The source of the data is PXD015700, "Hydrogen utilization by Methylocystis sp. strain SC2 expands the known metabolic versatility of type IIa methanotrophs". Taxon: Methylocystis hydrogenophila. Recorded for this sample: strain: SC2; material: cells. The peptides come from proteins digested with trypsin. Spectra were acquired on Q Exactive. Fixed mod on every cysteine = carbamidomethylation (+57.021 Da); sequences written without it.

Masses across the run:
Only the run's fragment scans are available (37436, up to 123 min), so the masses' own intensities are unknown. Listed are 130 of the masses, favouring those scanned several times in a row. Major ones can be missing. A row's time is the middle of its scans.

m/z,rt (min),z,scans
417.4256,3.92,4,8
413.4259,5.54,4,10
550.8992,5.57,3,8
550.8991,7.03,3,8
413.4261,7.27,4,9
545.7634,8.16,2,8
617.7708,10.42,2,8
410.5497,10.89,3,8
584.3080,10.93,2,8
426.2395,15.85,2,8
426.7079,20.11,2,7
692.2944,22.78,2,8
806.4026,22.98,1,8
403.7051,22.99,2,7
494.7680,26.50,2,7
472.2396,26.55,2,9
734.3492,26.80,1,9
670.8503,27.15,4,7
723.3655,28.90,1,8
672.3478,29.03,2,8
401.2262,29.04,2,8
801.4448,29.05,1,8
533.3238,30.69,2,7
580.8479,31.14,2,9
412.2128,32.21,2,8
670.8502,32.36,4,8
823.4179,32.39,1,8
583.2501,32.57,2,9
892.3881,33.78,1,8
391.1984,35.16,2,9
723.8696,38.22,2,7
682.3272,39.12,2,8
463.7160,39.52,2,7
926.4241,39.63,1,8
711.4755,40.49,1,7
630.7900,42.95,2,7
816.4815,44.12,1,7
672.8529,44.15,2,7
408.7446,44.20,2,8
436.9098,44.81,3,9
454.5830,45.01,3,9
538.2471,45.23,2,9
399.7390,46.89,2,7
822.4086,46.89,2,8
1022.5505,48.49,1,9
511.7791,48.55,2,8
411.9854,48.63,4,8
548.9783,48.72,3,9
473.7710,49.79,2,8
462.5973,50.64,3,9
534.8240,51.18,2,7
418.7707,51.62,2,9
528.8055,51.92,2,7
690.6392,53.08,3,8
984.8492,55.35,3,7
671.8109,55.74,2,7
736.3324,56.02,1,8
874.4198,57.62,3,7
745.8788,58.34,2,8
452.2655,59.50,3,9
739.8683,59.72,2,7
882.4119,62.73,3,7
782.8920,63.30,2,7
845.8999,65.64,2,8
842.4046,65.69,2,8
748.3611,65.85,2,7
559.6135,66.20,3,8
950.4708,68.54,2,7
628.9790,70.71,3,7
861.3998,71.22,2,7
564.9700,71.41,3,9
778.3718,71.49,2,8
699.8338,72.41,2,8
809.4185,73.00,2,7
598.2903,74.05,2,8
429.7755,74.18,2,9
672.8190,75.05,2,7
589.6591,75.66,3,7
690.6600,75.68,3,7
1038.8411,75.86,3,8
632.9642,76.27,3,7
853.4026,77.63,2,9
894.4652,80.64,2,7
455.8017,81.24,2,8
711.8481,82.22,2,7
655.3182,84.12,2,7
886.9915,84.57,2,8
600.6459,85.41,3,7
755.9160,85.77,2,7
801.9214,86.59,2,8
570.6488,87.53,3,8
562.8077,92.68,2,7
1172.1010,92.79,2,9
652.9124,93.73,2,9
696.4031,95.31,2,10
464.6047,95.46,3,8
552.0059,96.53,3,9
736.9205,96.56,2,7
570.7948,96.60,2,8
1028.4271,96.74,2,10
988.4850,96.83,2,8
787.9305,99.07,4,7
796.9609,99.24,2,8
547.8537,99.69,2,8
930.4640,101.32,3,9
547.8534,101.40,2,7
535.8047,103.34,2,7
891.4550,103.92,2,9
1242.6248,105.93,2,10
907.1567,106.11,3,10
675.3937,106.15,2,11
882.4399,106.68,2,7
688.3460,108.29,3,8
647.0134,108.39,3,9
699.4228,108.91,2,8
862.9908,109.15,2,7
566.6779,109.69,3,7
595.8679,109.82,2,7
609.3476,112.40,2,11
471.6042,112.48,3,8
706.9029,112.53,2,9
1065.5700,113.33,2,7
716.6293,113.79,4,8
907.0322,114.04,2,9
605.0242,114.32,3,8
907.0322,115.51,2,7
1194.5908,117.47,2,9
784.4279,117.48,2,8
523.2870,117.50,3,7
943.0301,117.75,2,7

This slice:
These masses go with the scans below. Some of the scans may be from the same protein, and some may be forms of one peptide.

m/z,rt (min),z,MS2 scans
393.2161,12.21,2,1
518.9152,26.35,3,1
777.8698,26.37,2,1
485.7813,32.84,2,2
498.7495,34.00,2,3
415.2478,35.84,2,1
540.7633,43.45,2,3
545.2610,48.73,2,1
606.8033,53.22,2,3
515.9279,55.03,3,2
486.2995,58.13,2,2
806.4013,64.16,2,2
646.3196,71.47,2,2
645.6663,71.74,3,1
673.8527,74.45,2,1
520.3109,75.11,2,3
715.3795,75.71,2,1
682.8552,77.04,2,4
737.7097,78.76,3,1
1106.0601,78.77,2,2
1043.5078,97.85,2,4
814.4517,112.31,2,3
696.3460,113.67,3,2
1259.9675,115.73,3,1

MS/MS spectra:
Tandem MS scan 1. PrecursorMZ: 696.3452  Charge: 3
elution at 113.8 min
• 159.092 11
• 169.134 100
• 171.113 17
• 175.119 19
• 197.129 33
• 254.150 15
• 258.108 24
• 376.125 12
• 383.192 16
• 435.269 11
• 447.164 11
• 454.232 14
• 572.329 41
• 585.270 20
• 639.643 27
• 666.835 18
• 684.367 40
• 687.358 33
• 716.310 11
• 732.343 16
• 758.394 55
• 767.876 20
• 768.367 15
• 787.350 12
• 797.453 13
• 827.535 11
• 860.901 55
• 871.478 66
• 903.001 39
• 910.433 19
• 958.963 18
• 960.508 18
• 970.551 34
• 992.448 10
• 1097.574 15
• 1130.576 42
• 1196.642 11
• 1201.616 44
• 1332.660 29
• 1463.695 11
First choice: AVPVGEAMMACVLADHFLR
Chance of being right: 0.99
Peak labels: {"169.134": "internal VP-CO", "871.478": "y7", "860.901": "y15 2+", "758.394": "y6", "1201.616": "y10", "1130.576": "y9", "572.329": "y4", "970.551": "y8", "197.129": "internal VP", "687.358": "y5", "1332.660": "y11", "639.643": "y17 3+", "258.108": "internal GEA", "585.270": "internal PVGEAM", "767.876": "y13 2+", "910.433": "y16 2+", "175.119": "y1", "666.835": "y11 2+", "958.963": "y17 2+", "171.113": "b2", "383.192": "internal PVGE", "254.150": "internal PVG", "454.232": "internal PVGEA", "435.269": "y3", "1463.695": "y12"}

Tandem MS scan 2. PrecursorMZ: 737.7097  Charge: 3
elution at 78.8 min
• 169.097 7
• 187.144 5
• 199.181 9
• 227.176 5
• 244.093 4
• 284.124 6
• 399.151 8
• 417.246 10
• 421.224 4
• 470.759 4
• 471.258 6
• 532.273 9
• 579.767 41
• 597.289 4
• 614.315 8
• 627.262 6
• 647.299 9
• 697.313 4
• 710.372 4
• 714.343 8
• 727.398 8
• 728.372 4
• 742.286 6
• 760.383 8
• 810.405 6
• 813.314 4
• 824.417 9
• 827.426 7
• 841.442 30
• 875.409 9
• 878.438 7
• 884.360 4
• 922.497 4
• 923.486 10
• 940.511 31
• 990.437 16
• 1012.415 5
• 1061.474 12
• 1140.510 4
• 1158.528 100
First choice: IINESGLNVIPADDLDDAAQK
Chance of being right: 0.99
Peak labels: {"1158.528": "y11", "579.767": "y11 2+", "940.511": "b9", "841.442": "b8", "990.437": "y9", "1061.474": "y10", "923.486": "b9-NH3", "417.246": "y4", "824.417": "b8-NH3", "199.181": "a2", "647.299": "y6", "532.273": "y5", "875.409": "y8", "760.383": "y7", "399.151": "internal PADD", "614.315": "b6", "727.398": "b7", "169.097": "internal PA", "627.262": "internal PADDLD", "284.124": "internal PAD", "227.176": "b2", "1140.510": "y11-H2O", "710.372": "b7-NH3", "597.289": "b6-NH3", "922.497": "b9-H2O", "244.093": "internal NE"}

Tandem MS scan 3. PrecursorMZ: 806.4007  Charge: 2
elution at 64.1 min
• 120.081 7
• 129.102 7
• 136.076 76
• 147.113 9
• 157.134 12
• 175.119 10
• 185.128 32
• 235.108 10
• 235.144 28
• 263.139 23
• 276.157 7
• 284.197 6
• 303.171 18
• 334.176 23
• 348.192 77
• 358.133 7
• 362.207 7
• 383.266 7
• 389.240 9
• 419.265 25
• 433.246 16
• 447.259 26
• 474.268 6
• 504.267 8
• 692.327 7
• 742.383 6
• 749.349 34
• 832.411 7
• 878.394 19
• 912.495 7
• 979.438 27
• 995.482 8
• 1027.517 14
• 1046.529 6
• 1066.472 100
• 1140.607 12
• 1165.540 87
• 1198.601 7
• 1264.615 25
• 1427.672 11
First choice: IAYVVSTEGGMDIEK
Chance of being right: 0.99
Peak labels: {"1066.472": "y10", "1165.540": "y11", "348.192": "b3", "136.076": "immonium Y", "749.349": "y7", "185.128": "b2", "235.144": "internal YV-CO", "979.438": "y9", "447.259": "b4", "1264.615": "y12", "419.265": "a4", "334.176": "internal AYV", "263.139": "internal YV", "878.394": "y8", "433.246": "internal AYVV", "157.134": "a2", "1427.672": "y13", "235.108": "internal AY", "147.113": "y1", "389.240": "y3", "504.267": "y4", "129.102": "y1-H2O", "362.207": "internal YVV", "692.327": "y6", "276.157": "y2"}

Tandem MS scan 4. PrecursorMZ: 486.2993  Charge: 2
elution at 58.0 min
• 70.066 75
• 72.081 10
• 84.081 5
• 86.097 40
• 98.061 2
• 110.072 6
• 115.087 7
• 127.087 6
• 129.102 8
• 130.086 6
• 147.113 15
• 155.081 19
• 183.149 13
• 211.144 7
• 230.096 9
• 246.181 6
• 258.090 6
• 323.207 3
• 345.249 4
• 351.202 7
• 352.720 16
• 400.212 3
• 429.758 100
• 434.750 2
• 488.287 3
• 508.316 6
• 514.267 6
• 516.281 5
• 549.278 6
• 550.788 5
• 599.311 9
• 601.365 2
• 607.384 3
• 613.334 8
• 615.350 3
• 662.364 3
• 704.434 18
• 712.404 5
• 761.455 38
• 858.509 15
First choice: LPGPVYVVK
Chance of being right: 0.99
Peak labels: {"429.758": "y8 2+", "70.066": "immonium P", "86.097": "immonium L/I", "761.455": "y7", "155.081": "internal PG", "704.434": "y6", "352.720": "y6 2+", "858.509": "y8", "147.113": "y1", "183.149": "a2", "72.081": "immonium V", "129.102": "y1-H2O", "613.334": "internal PGPVYV", "211.144": "b2", "351.202": "internal PGPV", "130.086": "y1-NH3", "246.181": "y2", "127.087": "internal PG-CO", "514.267": "internal PGPVY", "508.316": "y4", "84.081": "immonium K-NH3", "345.249": "y3", "607.384": "y5"}

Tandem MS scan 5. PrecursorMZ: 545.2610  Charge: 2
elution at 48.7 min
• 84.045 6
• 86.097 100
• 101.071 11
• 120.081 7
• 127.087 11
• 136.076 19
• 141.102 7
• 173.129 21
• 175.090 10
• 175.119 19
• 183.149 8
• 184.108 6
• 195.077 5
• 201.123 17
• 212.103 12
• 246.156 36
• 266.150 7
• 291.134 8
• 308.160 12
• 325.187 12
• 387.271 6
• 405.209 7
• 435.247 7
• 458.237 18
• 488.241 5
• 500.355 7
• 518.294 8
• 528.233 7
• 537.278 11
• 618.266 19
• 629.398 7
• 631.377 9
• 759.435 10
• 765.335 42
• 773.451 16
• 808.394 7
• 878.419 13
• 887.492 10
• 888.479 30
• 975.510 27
First choice: NPLFCPDAR
Chance of being right: 0.99
Peak labels: {"86.097": "immonium L/I", "765.335": "y6", "246.156": "y2", "618.266": "y5", "175.119": "y1", "458.237": "y4", "878.419": "y7", "325.187": "b3", "308.160": "b3-NH3", "212.103": "b2", "120.081": "immonium F", "184.108": "a2", "195.077": "b2-NH3", "488.241": "y8 2+"}
Probably mixed in: AMQQLLTER (2+), giving y3 405.209, y4 518.294, y5 631.377, y6 759.435, y7 887.492

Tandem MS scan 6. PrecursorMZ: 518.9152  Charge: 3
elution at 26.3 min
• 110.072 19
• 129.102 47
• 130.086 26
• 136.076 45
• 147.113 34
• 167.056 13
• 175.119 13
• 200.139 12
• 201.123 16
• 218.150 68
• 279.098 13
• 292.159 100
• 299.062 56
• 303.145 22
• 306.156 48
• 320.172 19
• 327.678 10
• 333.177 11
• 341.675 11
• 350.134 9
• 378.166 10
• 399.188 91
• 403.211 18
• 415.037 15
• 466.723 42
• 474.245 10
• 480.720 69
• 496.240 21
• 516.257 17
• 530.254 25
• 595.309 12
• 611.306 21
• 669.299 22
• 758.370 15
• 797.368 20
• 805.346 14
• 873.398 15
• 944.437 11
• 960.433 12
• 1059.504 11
First choice: YRPGHADYVYDAK
Chance of being right: 0.99
Peak labels: {"399.188": "b7 2+", "480.720": "b8 2+", "218.150": "y2", "306.156": "b5 2+", "129.102": "y1-H2O", "136.076": "immonium Y", "147.113": "y1", "130.086": "y1-NH3", "530.254": "b9 2+", "669.299": "b11 2+", "303.145": "b2-NH3", "611.306": "b5", "496.240": "y4", "797.368": "b7", "320.172": "b2", "110.072": "immonium H", "201.123": "y2-NH3", "758.370": "y6", "873.398": "y7", "279.098": "internal DY", "595.309": "y5", "960.433": "b8", "200.139": "y2-H2O", "341.675": "b6 2+", "1059.504": "b9", "944.437": "y8", "333.177": "y3", "378.166": "internal DYV", "474.245": "b4", "350.134": "internal ADY"}

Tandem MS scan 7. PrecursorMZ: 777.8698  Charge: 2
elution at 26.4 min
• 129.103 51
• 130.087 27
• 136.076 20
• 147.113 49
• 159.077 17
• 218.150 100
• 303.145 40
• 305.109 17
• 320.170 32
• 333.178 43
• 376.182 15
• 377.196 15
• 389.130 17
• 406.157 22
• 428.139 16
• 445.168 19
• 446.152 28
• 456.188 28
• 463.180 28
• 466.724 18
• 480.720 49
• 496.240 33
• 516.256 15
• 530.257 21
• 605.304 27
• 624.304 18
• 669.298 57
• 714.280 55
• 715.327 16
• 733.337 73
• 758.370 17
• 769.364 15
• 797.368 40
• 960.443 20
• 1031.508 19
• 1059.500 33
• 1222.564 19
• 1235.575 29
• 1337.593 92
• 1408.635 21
The same neutral mass as scan 6, at another charge and at about the same time. Recurring here: scan 6's b9, b9 2+, b11 2+, y1, y2, y3, y4 and y6.
First choice: YRPGHADYVYDAK
Chance of being right: 0.99
Peak labels: {"218.150": "y2", "1337.593": "b11", "669.298": "b11 2+", "129.103": "y1-H2O", "480.720": "b8 2+", "147.113": "y1", "333.178": "y3", "797.368": "b7", "303.145": "b2-NH3", "1059.500": "b9", "496.240": "y4", "320.170": "b2", "1235.575": "y11", "130.087": "y1-NH3", "530.257": "b9 2+", "1408.635": "b12", "960.443": "b8", "136.076": "immonium Y", "1222.564": "b10", "1031.508": "a9", "758.370": "y6", "769.364": "prec-NH3 2+"}

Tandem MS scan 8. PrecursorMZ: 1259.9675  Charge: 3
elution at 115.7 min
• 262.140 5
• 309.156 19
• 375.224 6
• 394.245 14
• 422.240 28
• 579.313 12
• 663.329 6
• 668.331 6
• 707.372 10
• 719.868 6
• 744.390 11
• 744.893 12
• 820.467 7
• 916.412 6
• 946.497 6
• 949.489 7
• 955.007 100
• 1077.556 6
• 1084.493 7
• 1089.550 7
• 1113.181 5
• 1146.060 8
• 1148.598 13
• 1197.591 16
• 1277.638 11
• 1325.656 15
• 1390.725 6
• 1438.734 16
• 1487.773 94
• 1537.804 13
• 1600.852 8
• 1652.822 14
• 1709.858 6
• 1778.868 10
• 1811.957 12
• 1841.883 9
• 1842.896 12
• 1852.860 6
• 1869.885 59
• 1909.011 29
First choice: VTTFGESHGPALGAIVDGCPPNIPLEAQEIQGFLDK
Chance of being right: 0.99
Peak labels: {"955.007": "y17 2+", "1487.773": "y13", "1869.885": "b19", "1909.011": "y17", "422.240": "internal PPNI", "309.156": "internal PPN", "1438.734": "b15", "1197.591": "b12", "1325.656": "b14", "1652.822": "b17", "1537.804": "b16", "1148.598": "y10", "1811.957": "y16", "1842.896": "a19 M+1", "579.313": "y5", "744.893": "y13 2+ M+1", "744.390": "y13 2+", "1277.638": "y11", "707.372": "y6", "1841.883": "a19", "1146.060": "b23 2+", "1600.852": "y14", "949.489": "y8", "375.224": "y3", "719.868": "b15 2+", "663.329": "b14 2+", "916.412": "b9", "1390.725": "y12", "1709.858": "b18", "1077.556": "y9", "946.497": "y17-NH3 2+", "262.140": "y2"}

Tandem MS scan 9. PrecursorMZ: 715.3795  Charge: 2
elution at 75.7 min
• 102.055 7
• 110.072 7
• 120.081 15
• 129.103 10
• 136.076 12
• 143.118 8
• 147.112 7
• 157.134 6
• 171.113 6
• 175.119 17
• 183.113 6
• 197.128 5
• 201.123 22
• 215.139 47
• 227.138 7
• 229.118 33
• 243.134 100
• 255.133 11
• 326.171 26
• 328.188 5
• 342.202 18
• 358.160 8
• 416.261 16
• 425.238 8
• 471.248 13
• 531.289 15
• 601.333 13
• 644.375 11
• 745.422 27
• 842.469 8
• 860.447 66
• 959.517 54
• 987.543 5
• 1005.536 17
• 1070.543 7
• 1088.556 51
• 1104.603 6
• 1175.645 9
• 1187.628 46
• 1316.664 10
First choice: VEIEVDTLDQLR
Chance of being right: 0.99
Peak labels: {"243.134": "internal EI", "860.447": "y7", "959.517": "y8", "1088.556": "y9", "215.139": "internal TL", "229.118": "b2", "745.422": "y6", "201.123": "a2", "342.202": "b3", "175.119": "y1", "416.261": "y3", "531.289": "y4", "471.248": "b4", "644.375": "y5", "1070.543": "y9-H2O", "102.055": "immonium E", "197.128": "internal TL-H2O"}

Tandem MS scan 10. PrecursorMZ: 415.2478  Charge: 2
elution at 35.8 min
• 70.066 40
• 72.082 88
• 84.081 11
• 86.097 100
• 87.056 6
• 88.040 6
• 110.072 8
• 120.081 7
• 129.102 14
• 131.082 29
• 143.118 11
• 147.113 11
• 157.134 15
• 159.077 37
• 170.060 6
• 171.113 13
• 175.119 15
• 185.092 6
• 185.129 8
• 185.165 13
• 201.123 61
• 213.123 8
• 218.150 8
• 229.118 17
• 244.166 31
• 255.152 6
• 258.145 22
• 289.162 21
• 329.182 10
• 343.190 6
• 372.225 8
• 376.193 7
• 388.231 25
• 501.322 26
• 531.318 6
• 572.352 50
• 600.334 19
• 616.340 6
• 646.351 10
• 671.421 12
First choice: SAVALVGGR
Chance of being right: 0.99
Peak labels: {"86.097": "immonium L/I", "72.082": "immonium V", "572.352": "y6", "159.077": "b2", "131.082": "a2", "388.231": "y4", "258.145": "b3", "289.162": "y3", "157.134": "internal AL-CO", "175.119": "y1", "171.113": "internal AV", "671.421": "y7", "143.118": "internal AV-CO", "329.182": "b4", "185.129": "internal AL"}

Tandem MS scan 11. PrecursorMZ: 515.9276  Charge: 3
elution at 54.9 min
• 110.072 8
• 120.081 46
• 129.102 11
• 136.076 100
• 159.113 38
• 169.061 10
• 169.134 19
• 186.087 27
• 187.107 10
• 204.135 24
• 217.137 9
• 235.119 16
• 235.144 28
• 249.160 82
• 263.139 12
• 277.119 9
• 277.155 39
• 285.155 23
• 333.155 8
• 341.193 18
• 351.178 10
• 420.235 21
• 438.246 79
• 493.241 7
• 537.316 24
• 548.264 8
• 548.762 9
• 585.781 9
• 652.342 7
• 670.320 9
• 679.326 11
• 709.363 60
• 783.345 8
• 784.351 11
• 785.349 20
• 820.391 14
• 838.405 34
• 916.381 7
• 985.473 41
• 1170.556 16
First choice: no peptide assigned

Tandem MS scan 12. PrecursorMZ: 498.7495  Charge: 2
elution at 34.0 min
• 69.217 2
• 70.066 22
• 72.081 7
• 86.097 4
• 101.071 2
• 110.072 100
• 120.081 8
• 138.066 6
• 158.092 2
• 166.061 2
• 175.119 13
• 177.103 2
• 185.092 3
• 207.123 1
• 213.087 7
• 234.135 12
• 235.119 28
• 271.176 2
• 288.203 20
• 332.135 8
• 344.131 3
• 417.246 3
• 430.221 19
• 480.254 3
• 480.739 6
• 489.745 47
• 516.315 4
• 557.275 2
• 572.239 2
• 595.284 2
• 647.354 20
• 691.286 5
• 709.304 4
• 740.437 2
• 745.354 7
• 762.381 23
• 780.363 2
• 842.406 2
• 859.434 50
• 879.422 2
First choice: HPDMVELR
Chance of being right: 0.99
Peak labels: {"110.072": "immonium H", "859.434": "y7", "489.745": "prec-H2O 2+", "235.119": "b2", "762.381": "y6", "70.066": "immonium P", "288.203": "y2", "647.354": "y5", "430.221": "y7 2+", "175.119": "y1", "332.135": "b3-H2O", "213.087": "internal PD", "745.354": "y6-NH3", "72.081": "immonium V", "691.286": "b6-H2O", "86.097": "immonium L/I", "709.304": "b6", "516.315": "y4", "185.092": "internal PD-CO", "417.246": "y3", "158.092": "y1-NH3", "271.176": "y2-NH3", "572.239": "internal PDMVE", "842.406": "y7-NH3", "207.123": "a2"}

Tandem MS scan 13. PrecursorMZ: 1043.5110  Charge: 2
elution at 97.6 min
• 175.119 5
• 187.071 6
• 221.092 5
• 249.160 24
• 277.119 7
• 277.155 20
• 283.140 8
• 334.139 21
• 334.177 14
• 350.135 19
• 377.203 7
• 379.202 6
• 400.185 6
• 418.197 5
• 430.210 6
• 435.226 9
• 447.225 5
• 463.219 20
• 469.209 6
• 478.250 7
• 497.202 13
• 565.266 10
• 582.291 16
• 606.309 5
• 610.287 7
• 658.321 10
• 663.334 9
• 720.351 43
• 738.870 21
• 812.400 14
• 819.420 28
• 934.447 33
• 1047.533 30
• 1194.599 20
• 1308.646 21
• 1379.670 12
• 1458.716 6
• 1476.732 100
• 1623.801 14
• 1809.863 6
First choice: LYGEFPANFLDVGGGATTEK
Chance of being right: 0.99
Peak labels: {"1476.732": "y15", "720.351": "y8", "934.447": "y10", "1047.533": "y11", "819.420": "y9", "249.160": "a2", "1308.646": "y13", "738.870": "y15 2+", "334.139": "internal GEF", "1194.599": "y12", "463.219": "b4", "277.155": "b2", "350.135": "internal YGE", "582.291": "a5", "334.177": "b3", "1623.801": "y16", "812.400": "y16 2+", "497.202": "internal YGEF", "1379.670": "y14", "658.321": "internal PANFLD", "663.334": "y7", "435.226": "a4", "283.140": "internal PAN", "478.250": "y4", "277.119": "internal EF", "610.287": "b5", "377.203": "y3", "430.210": "internal FPAN", "1809.863": "y18", "1458.716": "y15-H2O", "187.071": "internal GE", "221.092": "internal YG", "606.309": "y6"}

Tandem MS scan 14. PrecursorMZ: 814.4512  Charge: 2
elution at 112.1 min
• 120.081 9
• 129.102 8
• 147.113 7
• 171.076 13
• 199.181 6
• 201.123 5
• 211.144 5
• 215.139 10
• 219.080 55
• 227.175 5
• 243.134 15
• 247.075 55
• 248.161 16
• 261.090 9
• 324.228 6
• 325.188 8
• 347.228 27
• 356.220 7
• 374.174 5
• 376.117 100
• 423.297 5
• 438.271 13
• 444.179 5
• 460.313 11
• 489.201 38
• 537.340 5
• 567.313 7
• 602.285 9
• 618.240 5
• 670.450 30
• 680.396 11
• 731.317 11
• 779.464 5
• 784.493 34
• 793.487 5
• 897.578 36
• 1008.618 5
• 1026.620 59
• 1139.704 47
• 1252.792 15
First choice: DMELLEINPLIVTK
Chance of being right: 0.99
Peak labels: {"376.117": "b3", "1026.620": "y9", "247.075": "b2", "219.080": "a2", "1139.704": "y10", "489.201": "b4", "897.578": "y8", "784.493": "y7", "670.450": "y6", "347.228": "y3", "248.161": "y2", "243.134": "internal EL", "1252.792": "y11", "438.271": "internal INPL", "460.313": "y4", "215.139": "internal EL-CO", "602.285": "b5", "261.090": "internal ME", "325.188": "internal INP", "129.102": "y1-H2O", "147.113": "y1", "356.220": "internal ELL", "324.228": "internal PLI", "199.181": "internal LL-CO", "374.174": "internal MEL", "201.123": "internal VT", "211.144": "internal PL", "227.175": "internal LL", "1008.618": "y9-H2O", "423.297": "internal PLIV"}

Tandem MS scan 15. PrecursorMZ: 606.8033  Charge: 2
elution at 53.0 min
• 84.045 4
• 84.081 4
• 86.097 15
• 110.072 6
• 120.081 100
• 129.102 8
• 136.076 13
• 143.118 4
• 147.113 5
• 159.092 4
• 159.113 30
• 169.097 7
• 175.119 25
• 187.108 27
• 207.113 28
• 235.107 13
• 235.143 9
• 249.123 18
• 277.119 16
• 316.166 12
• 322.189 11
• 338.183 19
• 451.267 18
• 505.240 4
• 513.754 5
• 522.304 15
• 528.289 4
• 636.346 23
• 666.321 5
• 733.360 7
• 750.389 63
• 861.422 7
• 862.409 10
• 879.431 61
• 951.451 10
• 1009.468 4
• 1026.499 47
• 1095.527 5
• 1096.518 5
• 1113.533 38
First choice: VSFENNALYR
Chance of being right: 0.99
Peak labels: {"120.081": "immonium F", "750.389": "y6", "879.431": "y7", "1026.499": "y8", "1113.533": "y9", "159.113": "a2", "207.113": "internal SF-CO", "187.108": "b2", "175.119": "y1", "636.346": "y5", "338.183": "y2", "249.123": "internal FE-CO", "451.267": "y3", "277.119": "internal FE", "86.097": "immonium L/I", "522.304": "y4", "136.076": "immonium Y", "235.107": "internal SF", "316.166": "b3-H2O", "862.409": "y7-NH3", "733.360": "y6-NH3", "861.422": "y7-H2O", "169.097": "b2-H2O", "513.754": "y8 2+", "1095.527": "y9-H2O", "505.240": "y8-NH3 2+", "84.045": "immonium E-H2O", "1009.468": "y8-NH3"}

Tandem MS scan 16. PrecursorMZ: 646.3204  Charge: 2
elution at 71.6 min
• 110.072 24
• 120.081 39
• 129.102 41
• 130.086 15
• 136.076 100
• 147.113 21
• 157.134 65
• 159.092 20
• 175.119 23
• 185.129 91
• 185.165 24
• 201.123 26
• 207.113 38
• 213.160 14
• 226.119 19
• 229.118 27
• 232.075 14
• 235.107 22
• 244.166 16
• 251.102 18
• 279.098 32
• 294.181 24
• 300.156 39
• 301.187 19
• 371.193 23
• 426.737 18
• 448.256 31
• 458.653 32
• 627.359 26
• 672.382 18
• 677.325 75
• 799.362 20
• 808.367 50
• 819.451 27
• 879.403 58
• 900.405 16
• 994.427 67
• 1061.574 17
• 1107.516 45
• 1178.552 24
First choice: IALDAMGGDFGPK
Chance of being right: 0.99
Peak labels: {"185.129": "b2", "677.325": "y7", "994.427": "y10", "157.134": "a2", "879.403": "y9", "808.367": "y8", "1107.516": "y11", "129.102": "y1-H2O", "120.081": "immonium F", "300.156": "internal ALD", "448.256": "y4", "229.118": "internal LD", "201.123": "internal LD-CO", "1178.552": "y12", "371.193": "internal ALDA", "147.113": "y1", "301.187": "y3", "244.166": "y2", "130.086": "y1-NH3"}

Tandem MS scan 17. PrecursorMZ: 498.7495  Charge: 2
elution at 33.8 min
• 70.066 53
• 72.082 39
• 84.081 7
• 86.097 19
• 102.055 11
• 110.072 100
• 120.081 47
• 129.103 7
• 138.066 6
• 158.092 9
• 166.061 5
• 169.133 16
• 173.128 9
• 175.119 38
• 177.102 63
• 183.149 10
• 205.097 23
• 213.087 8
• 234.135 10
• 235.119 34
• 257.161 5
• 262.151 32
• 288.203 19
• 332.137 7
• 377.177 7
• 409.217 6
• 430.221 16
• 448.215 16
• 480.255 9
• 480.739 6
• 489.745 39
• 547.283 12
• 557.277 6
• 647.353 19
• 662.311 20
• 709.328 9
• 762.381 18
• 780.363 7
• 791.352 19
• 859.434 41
Same precursor as scan 12 and at about the same time. Shared peaks include that scan's b2, y1, y2, y5, y6, y7 and y7 2+.
First choice: HPDMVELR
Chance of being right: 0.99
Peak labels: {"110.072": "immonium H", "70.066": "immonium P", "859.434": "y7", "489.745": "prec-H2O 2+", "72.082": "immonium V", "175.119": "y1", "235.119": "b2", "288.203": "y2", "647.353": "y5", "86.097": "immonium L/I", "762.381": "y6", "430.221": "y7 2+", "102.055": "immonium E", "158.092": "y1-NH3", "213.087": "internal PD", "332.137": "b3-H2O"}

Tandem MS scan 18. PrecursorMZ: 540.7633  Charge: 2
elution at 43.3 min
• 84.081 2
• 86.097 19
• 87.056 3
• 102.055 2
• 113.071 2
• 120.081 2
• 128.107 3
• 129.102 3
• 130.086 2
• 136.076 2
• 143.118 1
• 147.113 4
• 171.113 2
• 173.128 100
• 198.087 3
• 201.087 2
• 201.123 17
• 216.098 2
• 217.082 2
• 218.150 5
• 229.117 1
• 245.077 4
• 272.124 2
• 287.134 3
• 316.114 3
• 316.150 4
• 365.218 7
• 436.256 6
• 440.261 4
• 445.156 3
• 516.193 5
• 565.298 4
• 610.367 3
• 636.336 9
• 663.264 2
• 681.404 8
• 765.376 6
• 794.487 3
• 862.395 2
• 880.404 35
First choice: SIDEAEAFAK
Chance of being right: 0.99
Peak labels: {"173.128": "a2", "880.404": "y8", "86.097": "immonium L/I", "201.123": "b2", "636.336": "y6", "365.218": "y3", "765.376": "y7", "436.256": "y4", "218.150": "y2", "316.150": "b3", "245.077": "internal DE", "147.113": "y1", "565.298": "y5", "129.102": "y1-H2O", "316.114": "internal DEA", "445.156": "internal DEAE", "120.081": "immonium F", "272.124": "internal AEA", "84.081": "immonium K-NH3", "217.082": "internal DE-CO", "201.087": "internal EA", "130.086": "y1-NH3", "102.055": "immonium E", "862.395": "y8-H2O", "229.117": "internal ID"}

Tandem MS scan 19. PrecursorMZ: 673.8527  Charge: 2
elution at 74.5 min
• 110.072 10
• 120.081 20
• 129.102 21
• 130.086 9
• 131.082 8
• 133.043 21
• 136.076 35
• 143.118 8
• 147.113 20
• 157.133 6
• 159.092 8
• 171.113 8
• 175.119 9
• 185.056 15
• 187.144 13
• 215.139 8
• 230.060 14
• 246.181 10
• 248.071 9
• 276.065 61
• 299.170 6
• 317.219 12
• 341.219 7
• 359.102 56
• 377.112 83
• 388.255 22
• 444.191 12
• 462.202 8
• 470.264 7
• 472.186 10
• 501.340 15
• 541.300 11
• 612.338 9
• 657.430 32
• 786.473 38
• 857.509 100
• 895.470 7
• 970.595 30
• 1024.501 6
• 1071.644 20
First choice: CDTIAEGVIAAVK
Chance of being right: 0.99
Peak labels: {"857.509": "y9", "377.112": "b3", "276.065": "b2", "359.102": "b3-H2O", "786.473": "y8", "657.430": "y7", "970.595": "y10", "388.255": "y4", "133.043": "a1", "129.102": "y1-H2O", "1071.644": "y11", "147.113": "y1", "501.340": "y5", "187.144": "internal TI-CO", "317.219": "y3", "472.186": "b4-H2O", "246.181": "y2", "248.071": "a2", "130.086": "y1-NH3", "171.113": "internal AV", "215.139": "internal TI", "143.118": "internal AV-CO", "341.219": "internal GVIA"}

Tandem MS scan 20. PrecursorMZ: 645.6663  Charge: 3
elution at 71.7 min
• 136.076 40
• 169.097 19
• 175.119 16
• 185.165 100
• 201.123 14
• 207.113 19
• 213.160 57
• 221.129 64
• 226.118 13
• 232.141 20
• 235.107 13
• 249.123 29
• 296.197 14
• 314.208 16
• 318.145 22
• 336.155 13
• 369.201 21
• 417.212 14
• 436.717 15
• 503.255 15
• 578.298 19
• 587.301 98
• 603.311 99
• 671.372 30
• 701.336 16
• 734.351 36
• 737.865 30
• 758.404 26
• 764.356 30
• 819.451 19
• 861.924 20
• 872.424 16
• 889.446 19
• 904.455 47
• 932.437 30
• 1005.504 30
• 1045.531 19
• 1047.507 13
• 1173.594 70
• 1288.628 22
First choice: IVTFSVDPATGLMPHHGR
Chance of being right: 0.99
Peak labels: {"185.165": "a2", "603.311": "y5", "587.301": "y11 2+", "1173.594": "y11", "221.129": "internal TF-CO", "213.160": "b2", "904.455": "y8", "734.351": "y6", "1005.504": "y9", "737.865": "y14 2+", "249.123": "internal TF", "318.145": "internal TFS-H2O", "1288.628": "y12", "369.201": "y3", "861.924": "y16 2+", "232.141": "y2", "578.298": "y11-H2O 2+", "207.113": "internal FS-CO", "169.097": "internal PA", "314.208": "b3", "175.119": "y1", "503.255": "y9 2+", "201.123": "internal VT", "296.197": "b3-H2O", "336.155": "internal TFS", "235.107": "internal FS"}

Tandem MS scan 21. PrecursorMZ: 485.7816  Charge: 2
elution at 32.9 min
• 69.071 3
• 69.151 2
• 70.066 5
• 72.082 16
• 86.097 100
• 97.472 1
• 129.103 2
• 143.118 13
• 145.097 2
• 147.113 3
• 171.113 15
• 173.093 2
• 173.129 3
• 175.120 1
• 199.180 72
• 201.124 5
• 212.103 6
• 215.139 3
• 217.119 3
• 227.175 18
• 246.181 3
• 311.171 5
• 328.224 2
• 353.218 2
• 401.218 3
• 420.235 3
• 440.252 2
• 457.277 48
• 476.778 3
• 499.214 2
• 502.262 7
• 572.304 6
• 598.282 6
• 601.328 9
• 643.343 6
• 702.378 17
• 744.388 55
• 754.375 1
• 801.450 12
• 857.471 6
First choice: IITADPNVK
Chance of being right: 0.99
Peak labels: {"86.097": "immonium L/I", "199.180": "a2", "744.388": "y7", "457.277": "y4", "227.175": "b2", "72.082": "immonium V", "572.304": "y5", "212.103": "internal PN", "643.343": "y6", "857.471": "y8", "311.171": "internal PNV", "70.066": "immonium P", "476.778": "prec-H2O 2+", "215.139": "internal IT", "420.235": "y8-H2O 2+", "147.113": "y1", "246.181": "y2", "440.252": "y4-NH3", "145.097": "internal TA-CO", "129.103": "y1-H2O", "173.093": "internal TA", "328.224": "b3"}

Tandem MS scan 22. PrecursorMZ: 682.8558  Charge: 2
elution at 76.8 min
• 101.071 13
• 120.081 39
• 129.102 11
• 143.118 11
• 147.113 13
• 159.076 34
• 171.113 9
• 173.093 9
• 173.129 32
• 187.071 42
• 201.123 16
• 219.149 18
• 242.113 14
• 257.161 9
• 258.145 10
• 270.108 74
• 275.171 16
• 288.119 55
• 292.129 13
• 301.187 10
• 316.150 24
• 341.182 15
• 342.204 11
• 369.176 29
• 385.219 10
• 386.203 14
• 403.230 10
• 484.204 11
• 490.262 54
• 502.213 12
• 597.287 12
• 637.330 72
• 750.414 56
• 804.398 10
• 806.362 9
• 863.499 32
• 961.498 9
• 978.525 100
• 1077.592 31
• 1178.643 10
First choice: DATVDLLFSQQK
Chance of being right: 0.99
Peak labels: {"978.525": "y8", "270.108": "b3-H2O", "637.330": "y5", "750.414": "y6", "288.119": "b3", "490.262": "y4", "187.071": "b2", "120.081": "immonium F", "159.076": "a2", "863.499": "y7", "173.129": "internal TV-CO", "1077.592": "y9", "369.176": "b4-H2O", "316.150": "internal TVD", "275.171": "y2", "201.123": "internal TV", "386.203": "y3-NH3", "147.113": "y1", "101.071": "immonium Q", "597.287": "b6-H2O", "502.213": "b5", "484.204": "b5-H2O", "129.102": "y1-H2O", "342.204": "internal DLL", "403.230": "y3", "1178.643": "y10", "258.145": "y2-NH3", "385.219": "y3-H2O", "257.161": "y2-H2O", "173.093": "internal AT", "961.498": "y8-NH3"}

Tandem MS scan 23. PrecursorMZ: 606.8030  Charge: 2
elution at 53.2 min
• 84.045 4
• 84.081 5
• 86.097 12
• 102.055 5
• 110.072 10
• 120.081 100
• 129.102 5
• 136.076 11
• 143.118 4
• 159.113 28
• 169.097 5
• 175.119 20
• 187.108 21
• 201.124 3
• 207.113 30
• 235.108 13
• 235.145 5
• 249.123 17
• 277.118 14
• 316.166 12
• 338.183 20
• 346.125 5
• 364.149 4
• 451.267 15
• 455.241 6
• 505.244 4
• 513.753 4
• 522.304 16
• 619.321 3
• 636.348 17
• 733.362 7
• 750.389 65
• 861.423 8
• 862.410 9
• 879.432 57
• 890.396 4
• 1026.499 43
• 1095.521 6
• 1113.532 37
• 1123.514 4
Same precursor as scan 15 and at about the same time. Shared peaks include scan 15's y3, y4, y5, y6, y7, y8, y8 2+ and y9.
First choice: VSFENNALYR
Chance of being right: 0.99
Peak labels: {"120.081": "immonium F", "750.389": "y6", "879.432": "y7", "1026.499": "y8", "1113.532": "y9", "207.113": "internal SF-CO", "159.113": "a2", "187.108": "b2", "338.183": "y2", "175.119": "y1", "249.123": "internal FE-CO", "636.348": "y5", "522.304": "y4", "451.267": "y3", "277.118": "internal FE", "235.108": "internal SF", "316.166": "b3-H2O", "86.097": "immonium L/I", "136.076": "immonium Y", "862.410": "y7-NH3", "861.423": "y7-H2O", "733.362": "y6-NH3", "1095.521": "y9-H2O", "169.097": "b2-H2O", "102.055": "immonium E", "505.244": "y8-NH3 2+", "513.753": "y8 2+", "364.149": "internal SFE", "84.045": "immonium E-H2O", "619.321": "y5-NH3"}

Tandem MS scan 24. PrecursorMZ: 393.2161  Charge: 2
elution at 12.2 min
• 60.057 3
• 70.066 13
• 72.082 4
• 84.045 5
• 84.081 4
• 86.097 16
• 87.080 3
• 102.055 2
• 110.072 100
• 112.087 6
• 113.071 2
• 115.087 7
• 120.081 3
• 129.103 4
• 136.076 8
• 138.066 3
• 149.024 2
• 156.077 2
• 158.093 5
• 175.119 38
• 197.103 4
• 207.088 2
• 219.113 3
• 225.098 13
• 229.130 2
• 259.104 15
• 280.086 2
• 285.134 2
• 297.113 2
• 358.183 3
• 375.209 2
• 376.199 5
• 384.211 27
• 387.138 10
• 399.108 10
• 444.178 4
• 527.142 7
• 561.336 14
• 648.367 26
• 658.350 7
First choice: HSSVSIR
Chance of being right: 0.95
Peak labels: {"110.072": "immonium H", "175.119": "y1", "384.211": "prec-H2O 2+", "648.367": "y6", "86.097": "immonium L/I", "561.336": "y5", "225.098": "b2", "112.087": "immonium R-NH3", "158.093": "y1-NH3", "72.082": "immonium V", "197.103": "a2", "207.088": "b2-H2O"}

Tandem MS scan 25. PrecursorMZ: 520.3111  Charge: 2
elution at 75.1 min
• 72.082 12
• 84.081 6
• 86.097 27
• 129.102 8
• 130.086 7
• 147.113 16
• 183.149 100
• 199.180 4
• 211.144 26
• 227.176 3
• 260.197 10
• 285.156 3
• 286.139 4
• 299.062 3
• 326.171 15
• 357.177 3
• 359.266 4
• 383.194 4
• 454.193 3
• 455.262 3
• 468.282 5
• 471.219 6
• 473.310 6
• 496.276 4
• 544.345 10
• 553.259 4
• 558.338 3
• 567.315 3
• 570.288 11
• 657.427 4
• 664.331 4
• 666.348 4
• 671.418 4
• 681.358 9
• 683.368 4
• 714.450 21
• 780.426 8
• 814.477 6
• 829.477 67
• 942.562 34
First choice: PLDGLANVLK
Chance of being right: 0.99
Peak labels: {"183.149": "a2", "829.477": "y8", "942.562": "y9", "86.097": "immonium L/I", "211.144": "b2", "714.450": "y7", "147.113": "y1", "326.171": "b3", "72.082": "immonium V", "260.197": "y2", "544.345": "y5", "681.358": "b7", "129.102": "y1-H2O", "780.426": "b8", "130.086": "y1-NH3", "84.081": "immonium K-NH3", "473.310": "y4", "468.282": "a5", "383.194": "b4", "664.331": "b7-NH3", "286.139": "internal LDG", "359.266": "y3", "657.427": "y6", "496.276": "b5", "285.156": "internal ANV", "567.315": "b6", "357.177": "internal DGLA"}

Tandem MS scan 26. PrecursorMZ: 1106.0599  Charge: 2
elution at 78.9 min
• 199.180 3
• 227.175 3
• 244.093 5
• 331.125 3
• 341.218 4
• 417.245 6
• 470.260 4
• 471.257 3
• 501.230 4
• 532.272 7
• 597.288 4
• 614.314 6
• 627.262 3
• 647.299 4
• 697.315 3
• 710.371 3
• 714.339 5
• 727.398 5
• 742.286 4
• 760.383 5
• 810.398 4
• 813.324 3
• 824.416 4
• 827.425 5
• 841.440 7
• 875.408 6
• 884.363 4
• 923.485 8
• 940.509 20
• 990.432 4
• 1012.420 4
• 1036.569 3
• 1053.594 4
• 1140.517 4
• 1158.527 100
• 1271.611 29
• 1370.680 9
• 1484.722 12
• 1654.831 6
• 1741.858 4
Same neutral mass as scan 2, in a different charge state and at about the same time. Recurring here: that scan's b9, y4, y5, y6, y7, y8, y9 and y11.
First choice: IINESGLNVIPADDLDDAAQK
Chance of being right: 0.99
Peak labels: {"1158.527": "y11", "1271.611": "y12", "940.509": "b9", "1484.722": "y14", "1370.680": "y13", "923.485": "b9-NH3", "841.440": "b8", "532.272": "y5", "614.314": "b6", "417.245": "y4", "1654.831": "y16", "875.408": "y8", "244.093": "internal NE", "727.398": "b7", "760.383": "y7", "341.218": "b3", "824.416": "b8-NH3", "1053.594": "b10", "1140.517": "y11-H2O", "597.288": "b6-NH3", "1741.858": "y17", "470.260": "b4", "647.299": "y6", "990.432": "y9", "1036.569": "b10-NH3", "199.180": "a2", "710.371": "b7-NH3", "227.175": "b2", "331.125": "internal NES", "627.262": "internal PADDLD"}

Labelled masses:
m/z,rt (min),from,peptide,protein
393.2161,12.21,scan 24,HSSVSIR,plsX
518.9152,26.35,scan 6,YRPGHADYVYDAK,aroC
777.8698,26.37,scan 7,YRPGHADYVYDAK,aroC
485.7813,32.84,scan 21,IITADPNVK,sucC
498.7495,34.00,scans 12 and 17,HPDMVELR,sucC
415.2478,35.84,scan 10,SAVALVGGR,Probable nicotinate-nucleotide pyrophosphorylase [carboxylating] (A0A3G8M307)
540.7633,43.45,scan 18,SIDEAEAFAK,sucC
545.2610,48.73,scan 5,NPLFCPDAR,aroC
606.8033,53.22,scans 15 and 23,VSFENNALYR,sucC
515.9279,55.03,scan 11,unknown,-
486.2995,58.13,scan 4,LPGPVYVVK,sucC
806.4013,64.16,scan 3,IAYVVSTEGGMDIEK,sucC
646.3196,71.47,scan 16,IALDAMGGDFGPK,plsX
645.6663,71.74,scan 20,IVTFSVDPATGLMPHHGR,sucC
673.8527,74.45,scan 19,CDTIAEGVIAAVK,sucC
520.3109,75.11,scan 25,PLDGLANVLK,DsbA family protein (A0A3G8M4X5)
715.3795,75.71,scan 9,VEIEVDTLDQLR,Probable nicotinate-nucleotide pyrophosphorylase [carboxylating] (A0A3G8M307)
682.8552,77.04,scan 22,DATVDLLFSQQK,DsbA family protein (A0A3G8M4X5)
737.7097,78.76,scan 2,IINESGLNVIPADDLDDAAQK,sucC
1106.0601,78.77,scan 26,IINESGLNVIPADDLDDAAQK,sucC
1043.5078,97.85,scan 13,LYGEFPANFLDVGGGATTEK,sucC
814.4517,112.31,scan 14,DMELLEINPLIVTK,sucC
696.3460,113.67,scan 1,AVPVGEAMMACVLADHFLR,aroC
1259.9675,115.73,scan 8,VTTFGESHGPALGAIVDGCPPNIPLEAQEIQGFLDK,aroC

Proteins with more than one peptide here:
- Scans 1, 5, 6, 7 and 8: 4 peptides of Chorismate synthase (aroC, A0A3G8M6P7, Methylocystis rosea). These scans cover residues 12-47, 107-119, 180-188 and 336-354 of its 360 residues.
- Scans 2, 3, 4, 12, 13, 14, 15, 17, 18, 19, 20, 21, 23 and 26: 11 peptides of Succinate--CoA ligase [ADP-forming] subunit beta (sucC, A0A3G8M0X0, Methylocystis rosea). These scans cover residues 38-46, 75-84, 131-145, 154-171, 202-215, 226-243, 288-307, 314-322, 335-347 and 370-390 of its 398 residues.
- Scans 9 and 10: 2 peptides of Probable nicotinate-nucleotide pyrophosphorylase [carboxylating] (EHO51_06210, A0A3G8M307, Methylocystis rosea). These scans cover residues 196-207 and 229-237 of its 283 residues.
- Scans 16 and 24: 2 peptides of Phosphate acyltransferase (plsX, A0ABX6EDW7, Methylocystis rosea). These scans cover residues 7-19 and 64-70 of its 358 residues.
- Scans 22 and 25: 2 peptides of DsbA family protein (EHO51_09600, A0A3G8M4X5, Methylocystis rosea). These scans cover residues 121-132 and 140-149 of its 217 residues.